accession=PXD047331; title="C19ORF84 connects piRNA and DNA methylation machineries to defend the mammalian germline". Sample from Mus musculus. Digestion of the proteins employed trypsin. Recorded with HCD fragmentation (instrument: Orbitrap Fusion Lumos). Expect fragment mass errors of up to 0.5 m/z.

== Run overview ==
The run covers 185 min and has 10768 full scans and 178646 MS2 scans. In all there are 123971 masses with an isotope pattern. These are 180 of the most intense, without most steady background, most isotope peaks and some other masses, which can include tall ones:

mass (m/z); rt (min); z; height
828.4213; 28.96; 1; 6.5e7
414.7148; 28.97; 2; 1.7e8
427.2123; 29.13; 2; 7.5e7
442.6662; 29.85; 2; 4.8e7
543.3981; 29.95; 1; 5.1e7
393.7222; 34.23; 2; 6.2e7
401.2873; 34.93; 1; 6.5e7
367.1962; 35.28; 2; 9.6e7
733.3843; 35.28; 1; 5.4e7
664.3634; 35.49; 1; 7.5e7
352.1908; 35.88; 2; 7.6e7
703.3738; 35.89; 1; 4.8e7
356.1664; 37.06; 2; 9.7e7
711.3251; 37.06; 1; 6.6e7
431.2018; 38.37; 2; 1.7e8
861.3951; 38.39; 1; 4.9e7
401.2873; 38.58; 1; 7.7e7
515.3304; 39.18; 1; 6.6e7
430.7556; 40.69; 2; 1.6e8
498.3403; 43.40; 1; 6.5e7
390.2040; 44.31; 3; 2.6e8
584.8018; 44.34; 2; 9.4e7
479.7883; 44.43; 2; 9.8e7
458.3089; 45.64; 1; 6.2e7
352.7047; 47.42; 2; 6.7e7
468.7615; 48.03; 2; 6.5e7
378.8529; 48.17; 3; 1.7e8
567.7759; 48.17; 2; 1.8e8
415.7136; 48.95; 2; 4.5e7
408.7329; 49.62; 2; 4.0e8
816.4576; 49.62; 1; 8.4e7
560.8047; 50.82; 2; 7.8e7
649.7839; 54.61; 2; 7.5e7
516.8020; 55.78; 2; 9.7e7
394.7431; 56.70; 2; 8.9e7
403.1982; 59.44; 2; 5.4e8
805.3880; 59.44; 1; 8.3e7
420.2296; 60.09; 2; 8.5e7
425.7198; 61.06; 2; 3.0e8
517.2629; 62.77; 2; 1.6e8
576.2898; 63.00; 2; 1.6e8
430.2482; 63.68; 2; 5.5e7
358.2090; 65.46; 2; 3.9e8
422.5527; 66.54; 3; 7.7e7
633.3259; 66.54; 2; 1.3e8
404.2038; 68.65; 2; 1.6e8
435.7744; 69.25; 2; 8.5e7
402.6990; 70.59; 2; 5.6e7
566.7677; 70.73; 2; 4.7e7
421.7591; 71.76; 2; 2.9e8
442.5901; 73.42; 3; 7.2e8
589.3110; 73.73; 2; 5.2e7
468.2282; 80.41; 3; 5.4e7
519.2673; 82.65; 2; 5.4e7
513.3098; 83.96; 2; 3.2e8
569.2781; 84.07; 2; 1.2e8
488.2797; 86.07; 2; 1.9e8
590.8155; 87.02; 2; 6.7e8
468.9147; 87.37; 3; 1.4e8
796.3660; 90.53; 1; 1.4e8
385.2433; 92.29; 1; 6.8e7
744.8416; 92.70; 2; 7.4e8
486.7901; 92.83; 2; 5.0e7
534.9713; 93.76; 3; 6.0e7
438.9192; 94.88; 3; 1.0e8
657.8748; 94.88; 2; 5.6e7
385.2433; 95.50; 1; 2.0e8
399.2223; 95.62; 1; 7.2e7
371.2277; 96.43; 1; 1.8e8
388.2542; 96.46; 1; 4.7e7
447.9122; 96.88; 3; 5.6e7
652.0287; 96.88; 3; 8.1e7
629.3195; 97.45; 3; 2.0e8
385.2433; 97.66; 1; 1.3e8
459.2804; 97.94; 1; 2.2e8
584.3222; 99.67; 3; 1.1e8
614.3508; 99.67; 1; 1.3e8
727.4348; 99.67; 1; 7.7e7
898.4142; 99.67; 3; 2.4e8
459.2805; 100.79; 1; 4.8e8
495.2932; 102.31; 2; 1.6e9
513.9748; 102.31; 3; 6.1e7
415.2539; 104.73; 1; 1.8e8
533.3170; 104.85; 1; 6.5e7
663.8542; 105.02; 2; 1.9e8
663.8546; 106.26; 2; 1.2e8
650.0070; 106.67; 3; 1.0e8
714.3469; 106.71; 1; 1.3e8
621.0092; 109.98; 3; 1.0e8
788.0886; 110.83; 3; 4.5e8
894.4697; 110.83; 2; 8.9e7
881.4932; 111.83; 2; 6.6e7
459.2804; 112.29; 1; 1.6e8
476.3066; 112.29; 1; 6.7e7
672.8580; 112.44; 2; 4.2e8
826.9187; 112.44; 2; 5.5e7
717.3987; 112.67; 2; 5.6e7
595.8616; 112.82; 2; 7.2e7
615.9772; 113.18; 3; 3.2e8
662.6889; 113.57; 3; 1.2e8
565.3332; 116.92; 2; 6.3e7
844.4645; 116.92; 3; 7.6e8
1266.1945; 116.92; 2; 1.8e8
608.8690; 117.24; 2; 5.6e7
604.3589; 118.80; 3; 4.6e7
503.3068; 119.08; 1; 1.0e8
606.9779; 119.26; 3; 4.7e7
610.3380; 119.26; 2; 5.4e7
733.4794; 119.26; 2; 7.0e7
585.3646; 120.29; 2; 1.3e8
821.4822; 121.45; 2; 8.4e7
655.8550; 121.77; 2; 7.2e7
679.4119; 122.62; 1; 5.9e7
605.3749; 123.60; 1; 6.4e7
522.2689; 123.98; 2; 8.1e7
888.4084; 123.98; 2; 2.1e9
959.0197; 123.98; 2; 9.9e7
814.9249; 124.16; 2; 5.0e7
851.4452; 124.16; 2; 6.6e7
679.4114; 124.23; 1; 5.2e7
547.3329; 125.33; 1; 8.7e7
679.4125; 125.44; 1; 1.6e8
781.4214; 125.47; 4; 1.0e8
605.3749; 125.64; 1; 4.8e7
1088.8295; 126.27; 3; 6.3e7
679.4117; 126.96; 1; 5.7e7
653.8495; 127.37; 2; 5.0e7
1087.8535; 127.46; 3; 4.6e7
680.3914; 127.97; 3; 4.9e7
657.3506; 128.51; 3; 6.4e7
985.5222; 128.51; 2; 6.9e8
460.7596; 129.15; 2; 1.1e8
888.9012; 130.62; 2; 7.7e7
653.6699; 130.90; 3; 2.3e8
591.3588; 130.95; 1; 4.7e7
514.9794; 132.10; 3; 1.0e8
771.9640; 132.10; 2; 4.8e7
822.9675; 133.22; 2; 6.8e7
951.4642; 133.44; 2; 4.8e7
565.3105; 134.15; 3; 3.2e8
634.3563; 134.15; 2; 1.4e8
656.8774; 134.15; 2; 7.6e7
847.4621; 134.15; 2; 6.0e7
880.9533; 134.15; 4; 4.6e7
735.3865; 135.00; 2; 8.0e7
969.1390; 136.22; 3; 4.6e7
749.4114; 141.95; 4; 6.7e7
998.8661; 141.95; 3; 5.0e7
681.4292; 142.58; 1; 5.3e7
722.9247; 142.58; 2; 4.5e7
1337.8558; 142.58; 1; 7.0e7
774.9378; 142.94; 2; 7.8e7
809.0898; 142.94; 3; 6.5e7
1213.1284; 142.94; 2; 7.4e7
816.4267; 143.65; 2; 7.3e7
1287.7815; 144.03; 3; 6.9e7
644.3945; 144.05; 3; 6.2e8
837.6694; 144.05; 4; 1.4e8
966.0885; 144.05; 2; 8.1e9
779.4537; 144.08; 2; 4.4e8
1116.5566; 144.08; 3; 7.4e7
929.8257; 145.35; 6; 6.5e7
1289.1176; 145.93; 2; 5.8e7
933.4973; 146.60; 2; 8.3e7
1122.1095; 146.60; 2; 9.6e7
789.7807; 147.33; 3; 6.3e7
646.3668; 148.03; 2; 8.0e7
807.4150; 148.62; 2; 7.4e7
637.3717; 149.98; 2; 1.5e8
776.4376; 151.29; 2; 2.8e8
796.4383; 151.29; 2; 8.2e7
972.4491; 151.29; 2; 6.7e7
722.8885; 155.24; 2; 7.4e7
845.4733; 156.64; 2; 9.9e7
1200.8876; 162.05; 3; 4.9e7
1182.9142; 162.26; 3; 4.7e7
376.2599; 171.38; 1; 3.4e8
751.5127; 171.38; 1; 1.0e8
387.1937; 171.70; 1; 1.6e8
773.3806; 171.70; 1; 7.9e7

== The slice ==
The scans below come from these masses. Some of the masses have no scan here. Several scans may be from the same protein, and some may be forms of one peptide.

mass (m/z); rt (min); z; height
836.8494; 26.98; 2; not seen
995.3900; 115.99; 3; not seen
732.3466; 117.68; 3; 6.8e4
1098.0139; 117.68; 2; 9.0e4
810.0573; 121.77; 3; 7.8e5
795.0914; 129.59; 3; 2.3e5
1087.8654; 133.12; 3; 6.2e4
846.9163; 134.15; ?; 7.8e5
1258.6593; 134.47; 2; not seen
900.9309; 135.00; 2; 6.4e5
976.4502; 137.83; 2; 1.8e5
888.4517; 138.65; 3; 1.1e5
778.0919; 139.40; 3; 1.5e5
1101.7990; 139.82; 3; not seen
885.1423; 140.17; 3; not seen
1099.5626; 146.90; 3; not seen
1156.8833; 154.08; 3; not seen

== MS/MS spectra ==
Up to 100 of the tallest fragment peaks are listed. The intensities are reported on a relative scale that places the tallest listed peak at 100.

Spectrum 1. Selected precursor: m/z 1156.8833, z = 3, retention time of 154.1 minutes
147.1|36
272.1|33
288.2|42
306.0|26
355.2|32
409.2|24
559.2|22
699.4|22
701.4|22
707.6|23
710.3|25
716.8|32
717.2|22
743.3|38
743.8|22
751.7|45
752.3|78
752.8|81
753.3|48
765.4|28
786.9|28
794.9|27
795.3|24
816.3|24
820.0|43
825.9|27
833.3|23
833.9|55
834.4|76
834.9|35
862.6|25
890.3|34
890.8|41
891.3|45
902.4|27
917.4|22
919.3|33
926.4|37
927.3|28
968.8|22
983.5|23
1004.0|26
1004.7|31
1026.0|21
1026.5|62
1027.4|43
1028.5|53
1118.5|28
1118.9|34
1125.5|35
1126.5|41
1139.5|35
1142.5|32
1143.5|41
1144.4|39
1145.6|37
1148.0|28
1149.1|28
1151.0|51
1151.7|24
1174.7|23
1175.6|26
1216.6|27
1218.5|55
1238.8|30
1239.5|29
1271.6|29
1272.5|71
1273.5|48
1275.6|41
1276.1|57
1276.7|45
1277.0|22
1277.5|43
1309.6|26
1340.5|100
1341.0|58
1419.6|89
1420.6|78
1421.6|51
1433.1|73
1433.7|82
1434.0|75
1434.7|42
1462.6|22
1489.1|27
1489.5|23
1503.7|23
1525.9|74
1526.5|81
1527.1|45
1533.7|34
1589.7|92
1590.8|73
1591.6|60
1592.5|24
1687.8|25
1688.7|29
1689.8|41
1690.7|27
Call: AFSLGQWEDSLEVSSFC(+57.02)SEALVTC(+57.02)AALTHPR
Posterior probability: 99%
Protein: Proline-, glutamic acid- and leucine-rich protein 1 (Pelp1, Q9DBD5)
Labelled peaks:
| m/z | ion |
|---|---|
| 272.1 | y2 |
| 409.2 | y3 |
| 765.4 | y7 |
| 1026.5 | y9 |
| 1125.5 | y10 |
| 1238.8 | y11 |
| 1309.6 | y12 |
| 917.4 | y16++ |
| 1004.0 | y18++ |
| 1118.5 | y20++ |
| 1174.7 | y21++ |
| 1218.5 | y22++ |
| 1275.6 | y23++ |
| 1340.5 | y24++ |
| 1433.1 | y25++ |
| 306.0 | b3 |
| 919.3 | b8 |
| 1462.6 | b13 |
| 1272.5 | b23++ |
| 902.4 | b8-NH3 |
| 1216.6 | b11-H2O |
| 1525.9 | y27++ or y14 |
| 1151.0 | parent-H2O+++ |
| 1027.4 | y9 isotope |

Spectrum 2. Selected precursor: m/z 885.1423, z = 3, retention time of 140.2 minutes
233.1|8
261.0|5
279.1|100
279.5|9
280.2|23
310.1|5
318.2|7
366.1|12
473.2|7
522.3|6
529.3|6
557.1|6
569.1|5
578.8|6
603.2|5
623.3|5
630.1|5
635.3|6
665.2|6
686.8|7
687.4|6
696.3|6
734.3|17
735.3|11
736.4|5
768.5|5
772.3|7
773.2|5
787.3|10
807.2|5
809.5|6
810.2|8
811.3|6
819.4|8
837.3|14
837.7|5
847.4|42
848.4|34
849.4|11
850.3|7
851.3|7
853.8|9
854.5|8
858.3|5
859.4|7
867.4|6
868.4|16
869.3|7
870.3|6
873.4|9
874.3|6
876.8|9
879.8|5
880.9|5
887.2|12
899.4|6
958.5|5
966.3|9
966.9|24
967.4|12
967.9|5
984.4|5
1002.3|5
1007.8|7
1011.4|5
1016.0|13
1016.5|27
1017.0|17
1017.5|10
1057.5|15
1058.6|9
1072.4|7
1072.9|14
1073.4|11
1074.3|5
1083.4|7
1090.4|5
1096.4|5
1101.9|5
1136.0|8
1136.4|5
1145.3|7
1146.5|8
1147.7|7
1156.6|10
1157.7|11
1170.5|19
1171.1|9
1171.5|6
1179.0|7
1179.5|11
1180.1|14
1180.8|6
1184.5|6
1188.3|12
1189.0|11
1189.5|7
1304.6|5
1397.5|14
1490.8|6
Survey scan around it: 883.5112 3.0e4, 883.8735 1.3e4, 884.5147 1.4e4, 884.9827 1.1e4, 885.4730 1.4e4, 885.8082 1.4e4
Call: RLHDLVLPLVM(+15.99)SVQQGEVLGSSPY
Posterior probability: 99%
Protein: Proline-, glutamic acid- and leucine-rich protein 1 (Pelp1, Q9DBD5)
Labelled peaks:
| m/z | ion |
|---|---|
| 279.1 | y2 |
| 366.1 | y3 |
| 623.3 | y6 |
| 851.3 | y8 |
| 522.3 | b4 |
| 635.3 | b5 |
| 734.3 | b6 |
| 847.4 | b7 |
| 1057.5 | b9 |
| 1156.6 | b10 |
| 809.5 | b14++ |
| 873.4 | b15++ |
| 966.9 | b17++ |
| 1016.5 | b18++ |
| 1072.9 | b19++ |
| 1188.3 | b22++ |
| 261.0 | y2-H2O |
| 1146.5 | y11-H2O |
| 1179.5 | b22-NH3++ or b22-H2O++ |
| 735.3 | b6 isotope |
| 1058.6 | b9 isotope |

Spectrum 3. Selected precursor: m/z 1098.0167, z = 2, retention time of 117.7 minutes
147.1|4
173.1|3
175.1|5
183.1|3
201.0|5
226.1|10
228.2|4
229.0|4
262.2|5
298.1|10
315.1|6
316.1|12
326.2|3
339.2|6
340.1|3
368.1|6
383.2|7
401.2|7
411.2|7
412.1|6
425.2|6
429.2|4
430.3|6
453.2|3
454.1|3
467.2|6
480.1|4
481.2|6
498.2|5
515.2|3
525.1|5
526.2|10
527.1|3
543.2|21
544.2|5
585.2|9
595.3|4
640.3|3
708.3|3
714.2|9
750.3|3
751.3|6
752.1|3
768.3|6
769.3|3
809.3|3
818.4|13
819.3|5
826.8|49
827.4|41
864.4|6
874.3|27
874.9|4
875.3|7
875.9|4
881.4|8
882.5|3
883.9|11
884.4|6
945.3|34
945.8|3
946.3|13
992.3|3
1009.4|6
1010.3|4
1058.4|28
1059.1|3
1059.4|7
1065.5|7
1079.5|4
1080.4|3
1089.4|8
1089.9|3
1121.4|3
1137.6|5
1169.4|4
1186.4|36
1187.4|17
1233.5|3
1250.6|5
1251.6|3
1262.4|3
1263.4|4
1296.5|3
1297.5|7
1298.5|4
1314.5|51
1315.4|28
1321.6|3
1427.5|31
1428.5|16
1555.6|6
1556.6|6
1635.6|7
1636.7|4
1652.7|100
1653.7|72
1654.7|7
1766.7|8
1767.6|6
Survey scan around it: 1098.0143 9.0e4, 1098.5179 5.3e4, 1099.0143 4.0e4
Call: LDSLNPQLQQLAC(+57.02)EC(+57.02)YSR
Posterior probability: 99%
Protein: Proline-, glutamic acid- and leucine-rich protein 1 (Pelp1, Q9DBD5)
Labelled peaks:
| m/z | ion |
|---|---|
| 175.1 | y1 |
| 262.2 | y2 |
| 425.2 | y3 |
| 585.2 | y4 |
| 714.2 | y5 |
| 874.3 | y6 |
| 945.3 | y7 |
| 1058.4 | y8 |
| 1186.4 | y9 |
| 1314.5 | y10 |
| 1427.5 | y11 |
| 1555.6 | y12 |
| 1652.7 | y13 |
| 826.8 | y13++ |
| 1766.7 | y14 |
| 883.9 | y14++ |
| 229.0 | b2 |
| 316.1 | b3 |
| 429.2 | b4 |
| 543.2 | b5 |
| 640.3 | b6 |
| 768.3 | b7 |
| 881.4 | b8 |
| 1009.4 | b9 |
| 1137.6 | b10 |
| 1250.6 | b11 |
| 1321.6 | b12 |
| 1169.4 | y9-NH3 |
| 1296.5 | y10-H2O |
| 1297.5 | y10-NH3 |
| 1635.6 | y13-NH3 |
| 298.1 | b3-H2O |
| 411.2 | b4-H2O |
| 525.1 | b5-H2O |
| 526.2 | b5-NH3 |
| 750.3 | b7-H2O |
| 751.3 | b7-NH3 |
| 864.4 | b8-NH3 |
| 1233.5 | b11-NH3 |
| 201.0 | a2 |
| 401.2 | a4 |
| 515.2 | a5 |
| 527.1 | b5-NH3 isotope |
| 544.2 | b5 isotope |
| 752.1 | b7-NH3 isotope |
| 769.3 | b7 isotope |
| 882.5 | b8 isotope |
| 1010.3 | b9 isotope |
| 1187.4 | y9 isotope |
| 1251.6 | b11 isotope |
| 1298.5 | y10-NH3 isotope |
| 1315.4 | y10 isotope |
| 1428.5 | y11 isotope |
| 1556.6 | y12 isotope |
| 1636.7 | y13-NH3 isotope |
| 1653.7 | y13 isotope |
| 1767.6 | y14 isotope |

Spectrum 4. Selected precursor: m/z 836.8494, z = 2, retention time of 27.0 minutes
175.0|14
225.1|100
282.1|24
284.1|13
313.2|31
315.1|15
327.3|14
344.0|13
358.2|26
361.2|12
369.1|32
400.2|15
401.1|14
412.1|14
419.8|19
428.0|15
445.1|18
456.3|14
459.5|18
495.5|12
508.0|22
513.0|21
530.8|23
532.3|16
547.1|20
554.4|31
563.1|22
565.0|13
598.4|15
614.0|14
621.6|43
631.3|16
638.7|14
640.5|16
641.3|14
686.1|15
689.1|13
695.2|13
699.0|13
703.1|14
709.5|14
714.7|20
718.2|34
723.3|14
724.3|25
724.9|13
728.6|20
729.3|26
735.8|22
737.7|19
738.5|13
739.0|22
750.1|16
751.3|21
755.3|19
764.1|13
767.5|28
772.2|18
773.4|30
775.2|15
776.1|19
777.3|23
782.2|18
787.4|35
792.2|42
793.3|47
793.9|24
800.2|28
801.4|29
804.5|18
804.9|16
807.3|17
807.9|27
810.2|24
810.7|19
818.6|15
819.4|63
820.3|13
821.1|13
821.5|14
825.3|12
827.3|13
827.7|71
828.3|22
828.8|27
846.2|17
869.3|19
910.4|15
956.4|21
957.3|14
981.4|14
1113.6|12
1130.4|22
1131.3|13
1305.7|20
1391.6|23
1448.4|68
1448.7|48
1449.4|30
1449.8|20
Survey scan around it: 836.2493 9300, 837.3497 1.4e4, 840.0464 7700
Call: SHGSSSSSSSSSSSSEAK
Posterior probability: 99%
Protein: mRNA (2'-O-methyladenosine-N(6)-)-methyltransferase (Pcif1, P59114)
Labelled peaks:
| m/z | ion |
|---|---|
| 695.2 | y7 |
| 782.2 | y8 |
| 869.3 | y9 |
| 956.4 | y10 |
| 1130.4 | y12 |
| 1391.6 | y15 |
| 1448.7 | y16 |
| 724.9 | y16++ |
| 793.3 | y17++ |
| 225.1 | b2 |
| 282.1 | b3 |
| 369.1 | b4 |
| 456.3 | b5 |
| 804.5 | b9 |
| 827.7 | parent-H2O++ |
| 957.3 | y10 isotope |
| 1131.3 | y12 isotope |

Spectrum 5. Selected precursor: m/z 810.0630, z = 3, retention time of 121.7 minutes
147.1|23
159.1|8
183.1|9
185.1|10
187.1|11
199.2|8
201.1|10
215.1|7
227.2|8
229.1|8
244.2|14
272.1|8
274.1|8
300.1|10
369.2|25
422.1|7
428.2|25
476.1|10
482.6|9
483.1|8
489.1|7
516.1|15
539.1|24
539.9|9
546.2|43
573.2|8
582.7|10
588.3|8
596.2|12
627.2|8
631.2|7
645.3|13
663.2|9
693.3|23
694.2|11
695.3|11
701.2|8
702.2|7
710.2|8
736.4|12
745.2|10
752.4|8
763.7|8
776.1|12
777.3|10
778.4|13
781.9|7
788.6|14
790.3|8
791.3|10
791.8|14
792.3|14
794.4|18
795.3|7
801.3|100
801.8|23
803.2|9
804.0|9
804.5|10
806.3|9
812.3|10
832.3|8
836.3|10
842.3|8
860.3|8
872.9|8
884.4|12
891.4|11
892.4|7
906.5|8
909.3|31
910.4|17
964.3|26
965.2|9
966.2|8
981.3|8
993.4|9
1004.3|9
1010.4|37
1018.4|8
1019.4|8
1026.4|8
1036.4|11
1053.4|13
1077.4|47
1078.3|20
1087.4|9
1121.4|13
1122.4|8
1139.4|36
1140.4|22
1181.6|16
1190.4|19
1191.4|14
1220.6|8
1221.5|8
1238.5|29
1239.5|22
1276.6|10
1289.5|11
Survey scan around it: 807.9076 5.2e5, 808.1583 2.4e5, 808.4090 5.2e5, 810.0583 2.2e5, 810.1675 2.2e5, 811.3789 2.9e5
Call: GEDGDKYAQLLVETDTFGSQVR
Posterior probability: 99%
Protein: Fibroblast growth factor 18 (Fgf18, O89101)
Labelled peaks:
| m/z | ion |
|---|---|
| 274.1 | y2 |
| 489.1 | y4 |
| 546.2 | y5 |
| 693.3 | y6 |
| 794.4 | y7 |
| 909.3 | y8 |
| 1010.4 | y9 |
| 1139.4 | y10 |
| 1238.5 | y11 |
| 832.3 | y15++ |
| 836.3 | b8 |
| 964.3 | b9 |
| 482.6 | b9++ |
| 1077.4 | b10 |
| 539.1 | b10++ |
| 1190.4 | b11 |
| 596.2 | b11++ |
| 1289.5 | b12 |
| 645.3 | b12++ |
| 993.4 | y9-NH3 |
| 1026.4 | y18-H2O++ |
| 159.1 | a2 |
| 1121.4 | y20++ or y10-H2O |
| 694.2 | y6 isotope |
| 795.3 | y7 isotope |
| 910.4 | y8 isotope |
| 965.2 | b9 isotope |
| 1078.3 | b10 isotope |
| 1140.4 | y10 isotope |
| 1191.4 | b11 isotope |
| 1239.5 | y11 isotope |

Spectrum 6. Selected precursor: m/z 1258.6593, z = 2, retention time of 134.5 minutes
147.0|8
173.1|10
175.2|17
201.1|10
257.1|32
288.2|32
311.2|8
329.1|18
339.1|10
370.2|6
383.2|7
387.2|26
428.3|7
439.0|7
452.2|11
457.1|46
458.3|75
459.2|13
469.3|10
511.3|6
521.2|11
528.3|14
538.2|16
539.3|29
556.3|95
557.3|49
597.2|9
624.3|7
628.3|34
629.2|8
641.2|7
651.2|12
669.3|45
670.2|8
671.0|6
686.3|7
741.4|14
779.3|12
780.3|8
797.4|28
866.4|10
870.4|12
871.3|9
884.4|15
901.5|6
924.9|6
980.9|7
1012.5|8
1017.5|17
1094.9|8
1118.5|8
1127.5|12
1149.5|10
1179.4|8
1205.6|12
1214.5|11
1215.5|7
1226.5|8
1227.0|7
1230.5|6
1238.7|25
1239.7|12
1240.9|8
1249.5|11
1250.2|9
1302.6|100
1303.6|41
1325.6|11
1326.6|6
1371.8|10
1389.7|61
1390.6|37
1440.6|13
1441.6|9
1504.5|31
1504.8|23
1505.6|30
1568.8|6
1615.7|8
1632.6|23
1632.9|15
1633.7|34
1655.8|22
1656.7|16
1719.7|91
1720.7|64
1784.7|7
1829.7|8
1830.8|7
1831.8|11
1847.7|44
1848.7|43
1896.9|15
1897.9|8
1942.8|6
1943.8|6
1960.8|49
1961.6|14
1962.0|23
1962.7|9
Call: SIQQVLQSQDSPSTM(+15.99)ELAVAVLR
Posterior probability: 99%
Protein: Proline-, glutamic acid- and leucine-rich protein 1 (Pelp1, Q9DBD5)
Labelled peaks:
| m/z | ion |
|---|---|
| 175.2 | y1 |
| 288.2 | y2 |
| 387.2 | y3 |
| 458.3 | y4 |
| 557.3 | y5 |
| 628.3 | y6 |
| 741.4 | y7 |
| 870.4 | y8 |
| 1017.5 | y9 |
| 1118.5 | y10 |
| 1205.6 | y11 |
| 1302.6 | y12 |
| 1389.7 | y13 |
| 1504.5 | y14 |
| 1632.9 | y15 |
| 1719.7 | y16 |
| 1847.7 | y17 |
| 924.9 | y17++ |
| 1960.8 | y18 |
| 980.9 | y18++ |
| 201.1 | b2 |
| 329.1 | b3 |
| 457.1 | b4 |
| 556.3 | b5 |
| 669.3 | b6 |
| 797.4 | b7 |
| 884.4 | b8 |
| 1012.5 | b9 |
| 1127.5 | b10 |
| 1214.5 | b11 |
| 370.2 | y3-NH3 |
| 686.3 | y13-H2O++ |
| 1615.7 | y15-NH3 |
| 1829.7 | y17-H2O |
| 1149.5 | y21-H2O++ |
| 311.2 | b3-H2O |
| 439.0 | b4-H2O |
| 538.2 | b5-H2O |
| 779.3 | b7-H2O |
| 866.4 | b8-H2O |
| 1942.8 | b18-NH3 |
| 173.1 | a2 |
| 528.3 | a5 |
| 641.2 | a6 |
| 539.3 | y5-H2O or b5-NH3 |
| 1249.5 | parent-H2O++ |
| 459.2 | y4 isotope |
| 629.2 | y6 isotope |
| 670.2 | b6 isotope |
| 1215.5 | b11 isotope |
| 1303.6 | y12 isotope |
| 1390.6 | y13 isotope |
| 1720.7 | y16 isotope |
| 1848.7 | y17 isotope |

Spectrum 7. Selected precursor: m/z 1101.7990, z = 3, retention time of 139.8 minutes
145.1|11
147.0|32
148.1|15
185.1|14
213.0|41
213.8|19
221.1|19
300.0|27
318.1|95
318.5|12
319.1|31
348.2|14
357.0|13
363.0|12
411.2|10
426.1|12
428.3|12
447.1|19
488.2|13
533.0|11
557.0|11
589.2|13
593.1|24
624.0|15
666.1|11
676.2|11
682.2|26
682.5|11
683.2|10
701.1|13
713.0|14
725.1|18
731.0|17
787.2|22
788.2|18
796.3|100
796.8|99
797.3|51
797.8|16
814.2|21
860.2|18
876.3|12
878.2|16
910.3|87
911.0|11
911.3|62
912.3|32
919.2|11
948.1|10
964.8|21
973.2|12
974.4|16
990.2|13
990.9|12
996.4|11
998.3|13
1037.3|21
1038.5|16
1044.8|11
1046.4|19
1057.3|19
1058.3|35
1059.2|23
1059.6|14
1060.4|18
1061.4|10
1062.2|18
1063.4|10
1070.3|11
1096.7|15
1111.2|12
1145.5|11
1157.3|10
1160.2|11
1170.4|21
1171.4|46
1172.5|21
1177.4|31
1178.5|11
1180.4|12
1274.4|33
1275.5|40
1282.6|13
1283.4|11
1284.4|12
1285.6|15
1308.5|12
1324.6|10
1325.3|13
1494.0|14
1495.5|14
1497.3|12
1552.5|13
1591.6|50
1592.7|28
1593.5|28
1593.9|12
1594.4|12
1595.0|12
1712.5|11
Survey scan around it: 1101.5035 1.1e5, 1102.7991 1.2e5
Call: EQDDTAAM(+15.99)LADFIDC(+57.02)PPDDEKPPPATEPDS
Posterior probability: 99%
Protein: Proline-, glutamic acid- and leucine-rich protein 1 (Pelp1, Q9DBD5)
Labelled peaks:
| m/z | ion |
|---|---|
| 221.1 | y2 |
| 318.1 | y3 |
| 447.1 | y4 |
| 910.3 | y9 |
| 1282.6 | y12 |
| 1591.6 | y15 |
| 796.3 | y15++ |
| 876.3 | y16++ |
| 990.2 | y18++ |
| 1157.3 | y21++ |
| 488.2 | b4 |
| 589.2 | b5 |
| 878.2 | b8 |
| 1062.2 | b10 |
| 1177.4 | b11 |
| 1324.6 | b12 |
| 1552.5 | b14 |
| 1712.5 | b15 |
| 1494.0 | b27++ |
| 300.0 | y3-H2O |
| 860.2 | b8-H2O |
| 973.2 | b9-H2O |
| 974.4 | b9-NH3 |
| 1285.6 | b23-H2O++ |
| 1063.4 | b10 isotope |
| 1178.5 | b11 isotope |
| 1592.7 | y15 isotope |

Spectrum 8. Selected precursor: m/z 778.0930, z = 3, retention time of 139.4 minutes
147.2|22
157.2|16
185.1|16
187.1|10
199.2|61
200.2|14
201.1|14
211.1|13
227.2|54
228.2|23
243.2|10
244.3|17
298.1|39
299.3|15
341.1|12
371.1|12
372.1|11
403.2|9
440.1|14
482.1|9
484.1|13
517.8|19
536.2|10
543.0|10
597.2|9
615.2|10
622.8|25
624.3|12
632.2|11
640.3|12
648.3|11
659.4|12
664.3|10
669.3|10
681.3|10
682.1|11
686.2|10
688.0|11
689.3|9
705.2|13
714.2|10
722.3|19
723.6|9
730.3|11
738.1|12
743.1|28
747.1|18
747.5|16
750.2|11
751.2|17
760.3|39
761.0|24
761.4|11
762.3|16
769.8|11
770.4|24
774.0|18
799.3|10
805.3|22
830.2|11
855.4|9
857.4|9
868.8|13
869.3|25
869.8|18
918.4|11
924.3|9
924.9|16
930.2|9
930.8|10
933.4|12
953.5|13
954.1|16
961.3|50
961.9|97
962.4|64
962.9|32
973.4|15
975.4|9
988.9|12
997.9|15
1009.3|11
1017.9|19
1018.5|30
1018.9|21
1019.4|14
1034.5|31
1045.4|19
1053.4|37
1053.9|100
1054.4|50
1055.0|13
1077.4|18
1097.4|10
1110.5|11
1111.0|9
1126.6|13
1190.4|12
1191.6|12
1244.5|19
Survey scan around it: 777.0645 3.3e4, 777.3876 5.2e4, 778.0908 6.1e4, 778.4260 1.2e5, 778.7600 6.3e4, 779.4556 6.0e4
Call: LLALGQGAW(+3.99)DLIDSQVFKEPK
Posterior probability: 80%
Protein: Negative elongation factor B (Nelfb, Q8C4Y3), if the peptide is right
Labelled peaks:
| m/z | ion |
|---|---|
| 147.2 | y1 |
| 244.3 | y2 |
| 648.3 | y5 |
| 747.5 | y6 |
| 962.4 | y8 |
| 1077.4 | y9 |
| 961.9 | y17++ |
| 1053.9 | y19++ |
| 1110.5 | y20++ |
| 227.2 | b2 |
| 298.1 | b3 |
| 686.2 | b13++ |
| 199.2 | a2 |

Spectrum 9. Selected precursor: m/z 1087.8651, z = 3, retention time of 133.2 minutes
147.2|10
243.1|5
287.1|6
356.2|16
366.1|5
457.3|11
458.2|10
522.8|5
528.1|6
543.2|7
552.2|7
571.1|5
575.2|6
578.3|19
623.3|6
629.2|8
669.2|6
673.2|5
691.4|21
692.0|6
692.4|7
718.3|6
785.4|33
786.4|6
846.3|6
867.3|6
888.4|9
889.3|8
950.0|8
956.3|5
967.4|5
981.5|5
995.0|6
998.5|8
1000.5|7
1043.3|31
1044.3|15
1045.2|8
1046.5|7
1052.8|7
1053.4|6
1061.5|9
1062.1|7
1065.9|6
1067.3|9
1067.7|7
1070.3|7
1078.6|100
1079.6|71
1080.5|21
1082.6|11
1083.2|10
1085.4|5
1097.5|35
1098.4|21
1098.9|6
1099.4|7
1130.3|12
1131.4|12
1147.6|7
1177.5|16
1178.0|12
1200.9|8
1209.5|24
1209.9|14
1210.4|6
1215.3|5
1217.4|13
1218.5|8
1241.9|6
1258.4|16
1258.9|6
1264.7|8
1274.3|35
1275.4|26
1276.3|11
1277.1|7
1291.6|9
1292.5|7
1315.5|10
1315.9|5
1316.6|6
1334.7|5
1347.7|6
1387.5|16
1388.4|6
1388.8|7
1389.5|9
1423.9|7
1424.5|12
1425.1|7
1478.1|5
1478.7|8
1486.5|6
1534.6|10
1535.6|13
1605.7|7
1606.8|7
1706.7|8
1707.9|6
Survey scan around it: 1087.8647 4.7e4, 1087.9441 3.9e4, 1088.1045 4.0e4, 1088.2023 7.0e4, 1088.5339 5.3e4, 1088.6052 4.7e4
Call: LHDLVLPLVM(+15.99)SVQQGEVLGSSPYNSSC(+57.02)C(+57.02)R
Posterior probability: 90%
Protein: Proline-, glutamic acid- and leucine-rich protein 1 (Pelp1, Q9DBD5)
Labelled peaks:
| m/z | ion |
|---|---|
| 669.2 | y5 |
| 1043.3 | y8 |
| 1130.3 | y9 |
| 1217.4 | y10 |
| 1274.3 | y11 |
| 1387.5 | y12 |
| 1131.4 | y20++ |
| 366.1 | b3 |
| 578.3 | b5 |
| 691.4 | b6 |
| 1000.5 | b9 |
| 1147.6 | b10 |
| 888.4 | b16++ |
| 1535.6 | b28-NH3++ or b28-H2O++ |
| 1044.3 | y8 isotope |
| 1218.5 | y10 isotope |
| 1275.4 | y11 isotope |
| 1388.4 | y12 isotope |

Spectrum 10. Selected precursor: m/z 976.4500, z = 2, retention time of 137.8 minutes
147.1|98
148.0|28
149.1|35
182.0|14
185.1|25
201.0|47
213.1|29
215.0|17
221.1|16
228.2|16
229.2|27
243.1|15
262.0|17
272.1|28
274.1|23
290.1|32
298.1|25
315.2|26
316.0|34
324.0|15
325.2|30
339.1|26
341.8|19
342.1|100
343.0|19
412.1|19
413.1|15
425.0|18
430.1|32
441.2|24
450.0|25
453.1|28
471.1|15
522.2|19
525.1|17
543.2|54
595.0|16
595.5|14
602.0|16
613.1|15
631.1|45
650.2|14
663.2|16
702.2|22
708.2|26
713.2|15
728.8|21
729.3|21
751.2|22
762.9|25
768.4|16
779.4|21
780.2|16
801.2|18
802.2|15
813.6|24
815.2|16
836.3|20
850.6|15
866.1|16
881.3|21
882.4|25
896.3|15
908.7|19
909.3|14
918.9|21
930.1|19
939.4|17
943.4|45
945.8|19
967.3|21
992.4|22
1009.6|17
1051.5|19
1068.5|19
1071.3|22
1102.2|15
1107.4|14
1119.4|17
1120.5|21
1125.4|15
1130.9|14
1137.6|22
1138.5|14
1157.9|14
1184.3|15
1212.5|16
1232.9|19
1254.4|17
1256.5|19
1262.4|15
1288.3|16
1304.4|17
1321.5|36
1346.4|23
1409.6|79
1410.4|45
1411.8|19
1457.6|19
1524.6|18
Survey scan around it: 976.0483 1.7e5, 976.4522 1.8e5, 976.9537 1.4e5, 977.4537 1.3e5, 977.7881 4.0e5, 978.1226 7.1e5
Relative to scan 3, the neutral mass is about 243.13 Da lighter. Shared peaks include scan 3's b2, b3, b5, b7, b8, b9, b10 and b12. Moved by the same mass: scan 3's y3 to 182.0 (y1 here), y4 to 342.1 (y2 here), y5 to 471.1 (y3 here), y6 to 631.1 (y4 here), y7 to 702.2 (y5 here).
Call: LDSLNPQLQQLAC(+57.02)EC(+57.02)Y
Posterior probability: 95%
Protein: Proline-, glutamic acid- and leucine-rich protein 1 (Pelp1, Q9DBD5)
Labelled peaks:
| m/z | ion |
|---|---|
| 182.0 | y1 |
| 342.1 | y2 |
| 471.1 | y3 |
| 631.1 | y4 |
| 702.2 | y5 |
| 815.2 | y6 |
| 943.4 | y7 |
| 1071.3 | y8 |
| 1184.3 | y9 |
| 1409.6 | y11 |
| 229.2 | b2 |
| 316.0 | b3 |
| 543.2 | b5 |
| 768.4 | b7 |
| 881.3 | b8 |
| 1009.6 | b9 |
| 1137.6 | b10 |
| 1321.5 | b12 |
| 324.0 | y2-H2O |
| 453.1 | y3-H2O |
| 298.1 | b3-H2O |
| 525.1 | b5-H2O |
| 751.2 | b7-NH3 |
| 992.4 | b9-NH3 |
| 1120.5 | b10-NH3 |
| 201.0 | a2 |
| 967.3 | parent-H2O++ |
| 1138.5 | b10 isotope |
| 1410.4 | y11 isotope |

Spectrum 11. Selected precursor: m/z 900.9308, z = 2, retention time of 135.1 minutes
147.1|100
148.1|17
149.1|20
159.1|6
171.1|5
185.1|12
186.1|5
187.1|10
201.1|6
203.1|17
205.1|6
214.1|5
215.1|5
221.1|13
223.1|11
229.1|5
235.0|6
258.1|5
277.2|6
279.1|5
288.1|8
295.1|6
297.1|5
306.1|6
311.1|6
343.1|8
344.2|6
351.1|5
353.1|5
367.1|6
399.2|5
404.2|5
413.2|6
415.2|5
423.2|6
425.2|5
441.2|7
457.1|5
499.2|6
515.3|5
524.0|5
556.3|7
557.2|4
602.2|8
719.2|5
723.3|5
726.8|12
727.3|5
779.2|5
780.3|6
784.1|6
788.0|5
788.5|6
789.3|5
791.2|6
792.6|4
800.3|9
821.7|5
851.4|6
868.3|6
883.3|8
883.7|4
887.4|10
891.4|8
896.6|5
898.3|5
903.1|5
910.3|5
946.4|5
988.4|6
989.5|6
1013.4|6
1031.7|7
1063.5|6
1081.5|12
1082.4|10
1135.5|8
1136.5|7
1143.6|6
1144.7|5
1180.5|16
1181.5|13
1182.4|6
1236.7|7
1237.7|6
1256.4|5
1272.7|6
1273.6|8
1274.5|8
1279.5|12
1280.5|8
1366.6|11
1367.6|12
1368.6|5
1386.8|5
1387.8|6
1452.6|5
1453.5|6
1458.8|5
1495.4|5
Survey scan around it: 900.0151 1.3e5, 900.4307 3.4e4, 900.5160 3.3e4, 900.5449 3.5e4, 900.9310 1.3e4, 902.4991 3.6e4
Call: SAM(+15.99)QSVVDDWIELYK with an M+1 precursor
Posterior probability: 99%
Protein: Cohesin subunit SA-1 (Stag1, Q9D3E6)
Labelled peaks:
| m/z | ion |
|---|---|
| 147.1 | y1 |
| 423.2 | y3 |
| 851.4 | y6 |
| 1081.5 | y8 |
| 1180.5 | y9 |
| 1279.5 | y10 |
| 1366.6 | y11 |
| 306.1 | b3 |
| 1135.5 | b10 |
| 1063.5 | y8-H2O |
| 288.1 | b3-H2O |
| 602.2 | b6-H2O |
| 891.4 | parent-H2O++ |
| 1082.4 | y8 isotope |
| 1181.5 | y9 isotope |
| 1280.5 | y10 isotope |

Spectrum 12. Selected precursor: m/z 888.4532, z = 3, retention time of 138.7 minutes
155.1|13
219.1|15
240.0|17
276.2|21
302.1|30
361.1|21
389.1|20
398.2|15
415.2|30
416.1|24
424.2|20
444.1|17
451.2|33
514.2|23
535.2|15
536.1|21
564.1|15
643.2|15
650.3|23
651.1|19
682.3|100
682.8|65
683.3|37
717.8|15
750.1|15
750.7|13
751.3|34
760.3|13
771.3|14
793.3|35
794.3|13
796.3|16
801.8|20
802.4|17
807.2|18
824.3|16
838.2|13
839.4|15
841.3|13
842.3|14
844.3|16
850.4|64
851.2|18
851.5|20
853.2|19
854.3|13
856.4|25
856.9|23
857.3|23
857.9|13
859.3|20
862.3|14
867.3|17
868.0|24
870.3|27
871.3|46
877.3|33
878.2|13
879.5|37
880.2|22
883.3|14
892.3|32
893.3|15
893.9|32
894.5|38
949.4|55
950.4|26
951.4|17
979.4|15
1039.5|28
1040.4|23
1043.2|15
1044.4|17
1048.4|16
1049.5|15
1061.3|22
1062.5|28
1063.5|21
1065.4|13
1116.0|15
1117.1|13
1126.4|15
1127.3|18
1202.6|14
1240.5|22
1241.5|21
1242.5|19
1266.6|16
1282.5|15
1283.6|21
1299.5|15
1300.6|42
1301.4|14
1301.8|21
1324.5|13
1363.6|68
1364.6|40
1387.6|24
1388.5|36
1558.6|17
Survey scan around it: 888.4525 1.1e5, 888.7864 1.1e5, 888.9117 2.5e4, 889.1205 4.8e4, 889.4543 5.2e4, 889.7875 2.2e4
Call: SGTSTPFAQPSPAAPGM(+15.99)LVVTNFLEK
Posterior probability: 99%
Protein: ATPase family gene 2 protein homolog A (Afg2a, Q3UMC0)
Labelled peaks:
| m/z | ion |
|---|---|
| 276.2 | y2 |
| 389.1 | y3 |
| 536.1 | y4 |
| 650.3 | y5 |
| 751.3 | y6 |
| 850.4 | y7 |
| 949.4 | y8 |
| 1062.5 | y9 |
| 1266.6 | y11 |
| 1363.6 | y12 |
| 682.3 | y12++ |
| 717.8 | y13++ |
| 802.4 | y15++ |
| 893.9 | y17++ |
| 1116.0 | y21++ |
| 877.3 | b9 |
| 1061.3 | b11 |
| 1300.6 | b14 |
| 859.3 | b9-H2O |
| 1044.4 | b11-NH3 |
| 878.2 | b9 isotope |
| 950.4 | y8 isotope |
| 1063.5 | y9 isotope |
| 1301.4 | b14 isotope |
| 1364.6 | y12 isotope |

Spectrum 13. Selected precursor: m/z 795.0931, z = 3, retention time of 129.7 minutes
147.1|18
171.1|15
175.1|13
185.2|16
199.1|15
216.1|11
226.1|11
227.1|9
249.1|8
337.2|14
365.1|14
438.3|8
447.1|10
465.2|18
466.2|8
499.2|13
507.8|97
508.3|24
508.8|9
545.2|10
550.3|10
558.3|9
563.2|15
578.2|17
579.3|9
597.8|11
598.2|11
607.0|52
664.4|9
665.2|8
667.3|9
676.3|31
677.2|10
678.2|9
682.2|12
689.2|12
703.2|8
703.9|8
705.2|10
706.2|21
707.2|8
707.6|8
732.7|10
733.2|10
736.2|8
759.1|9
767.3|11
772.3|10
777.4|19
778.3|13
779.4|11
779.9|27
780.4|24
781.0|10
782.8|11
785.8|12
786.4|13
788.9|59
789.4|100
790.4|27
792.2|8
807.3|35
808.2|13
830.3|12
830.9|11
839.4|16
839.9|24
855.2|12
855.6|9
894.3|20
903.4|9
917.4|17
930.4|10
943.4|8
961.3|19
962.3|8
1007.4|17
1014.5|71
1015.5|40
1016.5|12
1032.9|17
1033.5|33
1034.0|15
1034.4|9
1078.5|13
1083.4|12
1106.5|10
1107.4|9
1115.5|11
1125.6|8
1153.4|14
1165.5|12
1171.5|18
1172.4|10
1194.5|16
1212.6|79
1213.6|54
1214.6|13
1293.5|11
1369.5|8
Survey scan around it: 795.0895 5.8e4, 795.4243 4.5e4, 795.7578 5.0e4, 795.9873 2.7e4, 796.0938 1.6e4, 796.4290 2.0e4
Call: TDTM(+15.99)IQTPGPLPTPQLTSTVLR
Posterior probability: 99%
Protein: Cohesin subunit SA-1 (Stag1, Q9D3E6)
Labelled peaks:
| m/z | ion |
|---|---|
| 175.1 | y1 |
| 676.3 | y6 |
| 789.4 | y7 |
| 917.4 | y8 |
| 1014.5 | y9 |
| 507.8 | y9++ |
| 1115.5 | y10 |
| 1212.6 | y11 |
| 607.0 | y11++ |
| 788.9 | y15++ |
| 839.9 | y16++ |
| 903.4 | y17++ |
| 1033.5 | y19++ |
| 465.2 | b4 |
| 578.2 | b5 |
| 706.2 | b6 |
| 807.3 | b7 |
| 961.3 | b9 |
| 1171.5 | b11 |
| 1369.5 | b13 |
| 703.9 | y13-NH3++ |
| 689.2 | b6-NH3 |
| 943.4 | b9-H2O |
| 558.3 | y5-NH3 or y10++ |
| 677.2 | y6 isotope |
| 707.2 | b6 isotope |
| 790.4 | y7 isotope |
| 808.2 | b7 isotope |
| 962.3 | b9 isotope |
| 1015.5 | y9 isotope |
| 1172.4 | b11 isotope |
| 1213.6 | y11 isotope |

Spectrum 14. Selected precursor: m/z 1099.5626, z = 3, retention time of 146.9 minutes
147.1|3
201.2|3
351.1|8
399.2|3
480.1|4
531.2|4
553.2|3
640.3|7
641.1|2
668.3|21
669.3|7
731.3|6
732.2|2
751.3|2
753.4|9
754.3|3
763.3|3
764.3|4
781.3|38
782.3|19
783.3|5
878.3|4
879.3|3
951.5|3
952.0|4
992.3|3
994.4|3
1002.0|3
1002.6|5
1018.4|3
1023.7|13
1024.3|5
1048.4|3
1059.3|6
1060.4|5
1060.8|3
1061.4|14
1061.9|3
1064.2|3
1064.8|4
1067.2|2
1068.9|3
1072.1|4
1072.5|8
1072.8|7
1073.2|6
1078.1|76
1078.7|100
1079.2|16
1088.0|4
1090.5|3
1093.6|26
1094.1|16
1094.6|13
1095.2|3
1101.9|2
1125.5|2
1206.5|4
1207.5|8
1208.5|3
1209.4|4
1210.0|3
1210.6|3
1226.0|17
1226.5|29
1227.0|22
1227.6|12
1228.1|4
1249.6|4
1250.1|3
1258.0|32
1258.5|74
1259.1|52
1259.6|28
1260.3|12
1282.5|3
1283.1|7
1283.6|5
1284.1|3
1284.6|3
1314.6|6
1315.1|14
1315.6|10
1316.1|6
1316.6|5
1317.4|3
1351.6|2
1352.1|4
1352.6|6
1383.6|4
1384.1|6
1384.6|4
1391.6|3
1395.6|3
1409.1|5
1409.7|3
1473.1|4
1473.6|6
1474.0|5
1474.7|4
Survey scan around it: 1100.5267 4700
Call: DISTNHLPGLLTSLLGLRPEC(+57.02)EQSALEGM(+15.99)K with an M+1 precursor
Posterior probability: 85%
Runners-up: DISTNHLPGLLTSLLGLRPEC(+57.02)EQ(+0.98)SALEGM(+15.99)K 10%
Protein: Proline-, glutamic acid- and leucine-rich protein 1 (Pelp1, Q9DBD5)
Labelled peaks (first sequence):
| m/z | ion |
|---|---|
| 147.1 | y1 |
| 351.1 | y3 |
| 480.1 | y4 |
| 751.3 | y7 |
| 1258.5 | y23++ |
| 1315.1 | y24++ |
| 531.2 | b5 |
| 668.3 | b6 |
| 781.3 | b7 |
| 1048.4 | b10 |
| 951.5 | b18++ |
| 1064.8 | b20++ |
| 399.2 | b4-H2O |
| 201.2 | a2 |
| 753.4 | a7 |
| 1093.6 | parent-H2O+++ |
| 669.3 | b6 isotope |
| 782.3 | b7 isotope |

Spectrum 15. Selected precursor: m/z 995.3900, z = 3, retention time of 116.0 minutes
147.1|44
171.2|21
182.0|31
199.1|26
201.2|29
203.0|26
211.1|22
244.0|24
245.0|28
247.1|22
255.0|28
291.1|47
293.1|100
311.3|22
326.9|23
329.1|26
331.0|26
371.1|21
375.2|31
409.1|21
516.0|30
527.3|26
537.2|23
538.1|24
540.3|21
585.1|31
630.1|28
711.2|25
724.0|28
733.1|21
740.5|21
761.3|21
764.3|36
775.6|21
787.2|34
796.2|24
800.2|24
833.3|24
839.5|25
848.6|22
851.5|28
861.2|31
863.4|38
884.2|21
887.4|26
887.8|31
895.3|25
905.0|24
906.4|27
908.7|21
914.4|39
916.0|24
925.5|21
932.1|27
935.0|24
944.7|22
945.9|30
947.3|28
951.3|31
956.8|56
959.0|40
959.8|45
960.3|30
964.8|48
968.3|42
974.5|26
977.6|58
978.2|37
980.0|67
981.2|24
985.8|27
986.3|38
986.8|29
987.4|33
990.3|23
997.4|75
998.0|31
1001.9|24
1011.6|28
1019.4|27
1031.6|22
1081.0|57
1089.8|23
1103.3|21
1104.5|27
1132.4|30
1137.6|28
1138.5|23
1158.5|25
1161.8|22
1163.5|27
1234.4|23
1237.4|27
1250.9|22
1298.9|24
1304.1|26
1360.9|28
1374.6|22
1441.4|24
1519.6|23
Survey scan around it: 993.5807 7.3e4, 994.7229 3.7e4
Call: no confident match

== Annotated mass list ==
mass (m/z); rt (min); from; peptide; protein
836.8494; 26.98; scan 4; SHGSSSSSSSSSSSSEAK; Pcif1
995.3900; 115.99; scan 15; unknown; -
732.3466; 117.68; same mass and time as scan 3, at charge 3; LDSLNPQLQQLAC(+57.02)EC(+57.02)YSR; Pelp1
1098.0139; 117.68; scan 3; LDSLNPQLQQLAC(+57.02)EC(+57.02)YSR; Pelp1
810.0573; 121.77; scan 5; GEDGDKYAQLLVETDTFGSQVR; Fgf18
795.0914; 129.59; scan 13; TDTM(+15.99)IQTPGPLPTPQLTSTVLR; Stag1
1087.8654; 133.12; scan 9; LHDLVLPLVM(+15.99)SVQQGEVLGSSPYNSSC(+57.02)C(+57.02)R; Pelp1
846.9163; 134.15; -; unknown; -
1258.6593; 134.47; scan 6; SIQQVLQSQDSPSTM(+15.99)ELAVAVLR; Pelp1
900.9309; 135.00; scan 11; SAM(+15.99)QSVVDDWIELYK with an M+1 precursor; Stag1
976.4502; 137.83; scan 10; LDSLNPQLQQLAC(+57.02)EC(+57.02)Y; Pelp1
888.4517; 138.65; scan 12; SGTSTPFAQPSPAAPGM(+15.99)LVVTNFLEK; Afg2a
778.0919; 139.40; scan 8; LLALGQGAW(+3.99)DLIDSQVFKEPK (uncertain); Nelfb, if the peptide is right
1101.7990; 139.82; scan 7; EQDDTAAM(+15.99)LADFIDC(+57.02)PPDDEKPPPATEPDS; Pelp1
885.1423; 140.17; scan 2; RLHDLVLPLVM(+15.99)SVQQGEVLGSSPY; Pelp1
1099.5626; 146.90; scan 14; DISTNHLPGLLTSLLGLRPEC(+57.02)EQSALEGM(+15.99)K with an M+1 precursor; Pelp1
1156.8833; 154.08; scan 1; AFSLGQWEDSLEVSSFC(+57.02)SEALVTC(+57.02)AALTHPR; Pelp1

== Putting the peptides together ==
- Scans 1, 2, 3, 6, 7, 9, 10 and 14: 8 peptides of Proline-, glutamic acid- and leucine-rich protein 1 (Pelp1, Q9DBD5). These scans cover residues 134-156, 171-200, 225-242, 548-577, 605-635 and 1094-1123 of its 1123 residues.
- Scans 11 and 13: 2 peptides of Cohesin subunit SA-1 (Stag1, Q9D3E6). These scans cover residues 96-110 and 1102-1123 of its 1258 residues.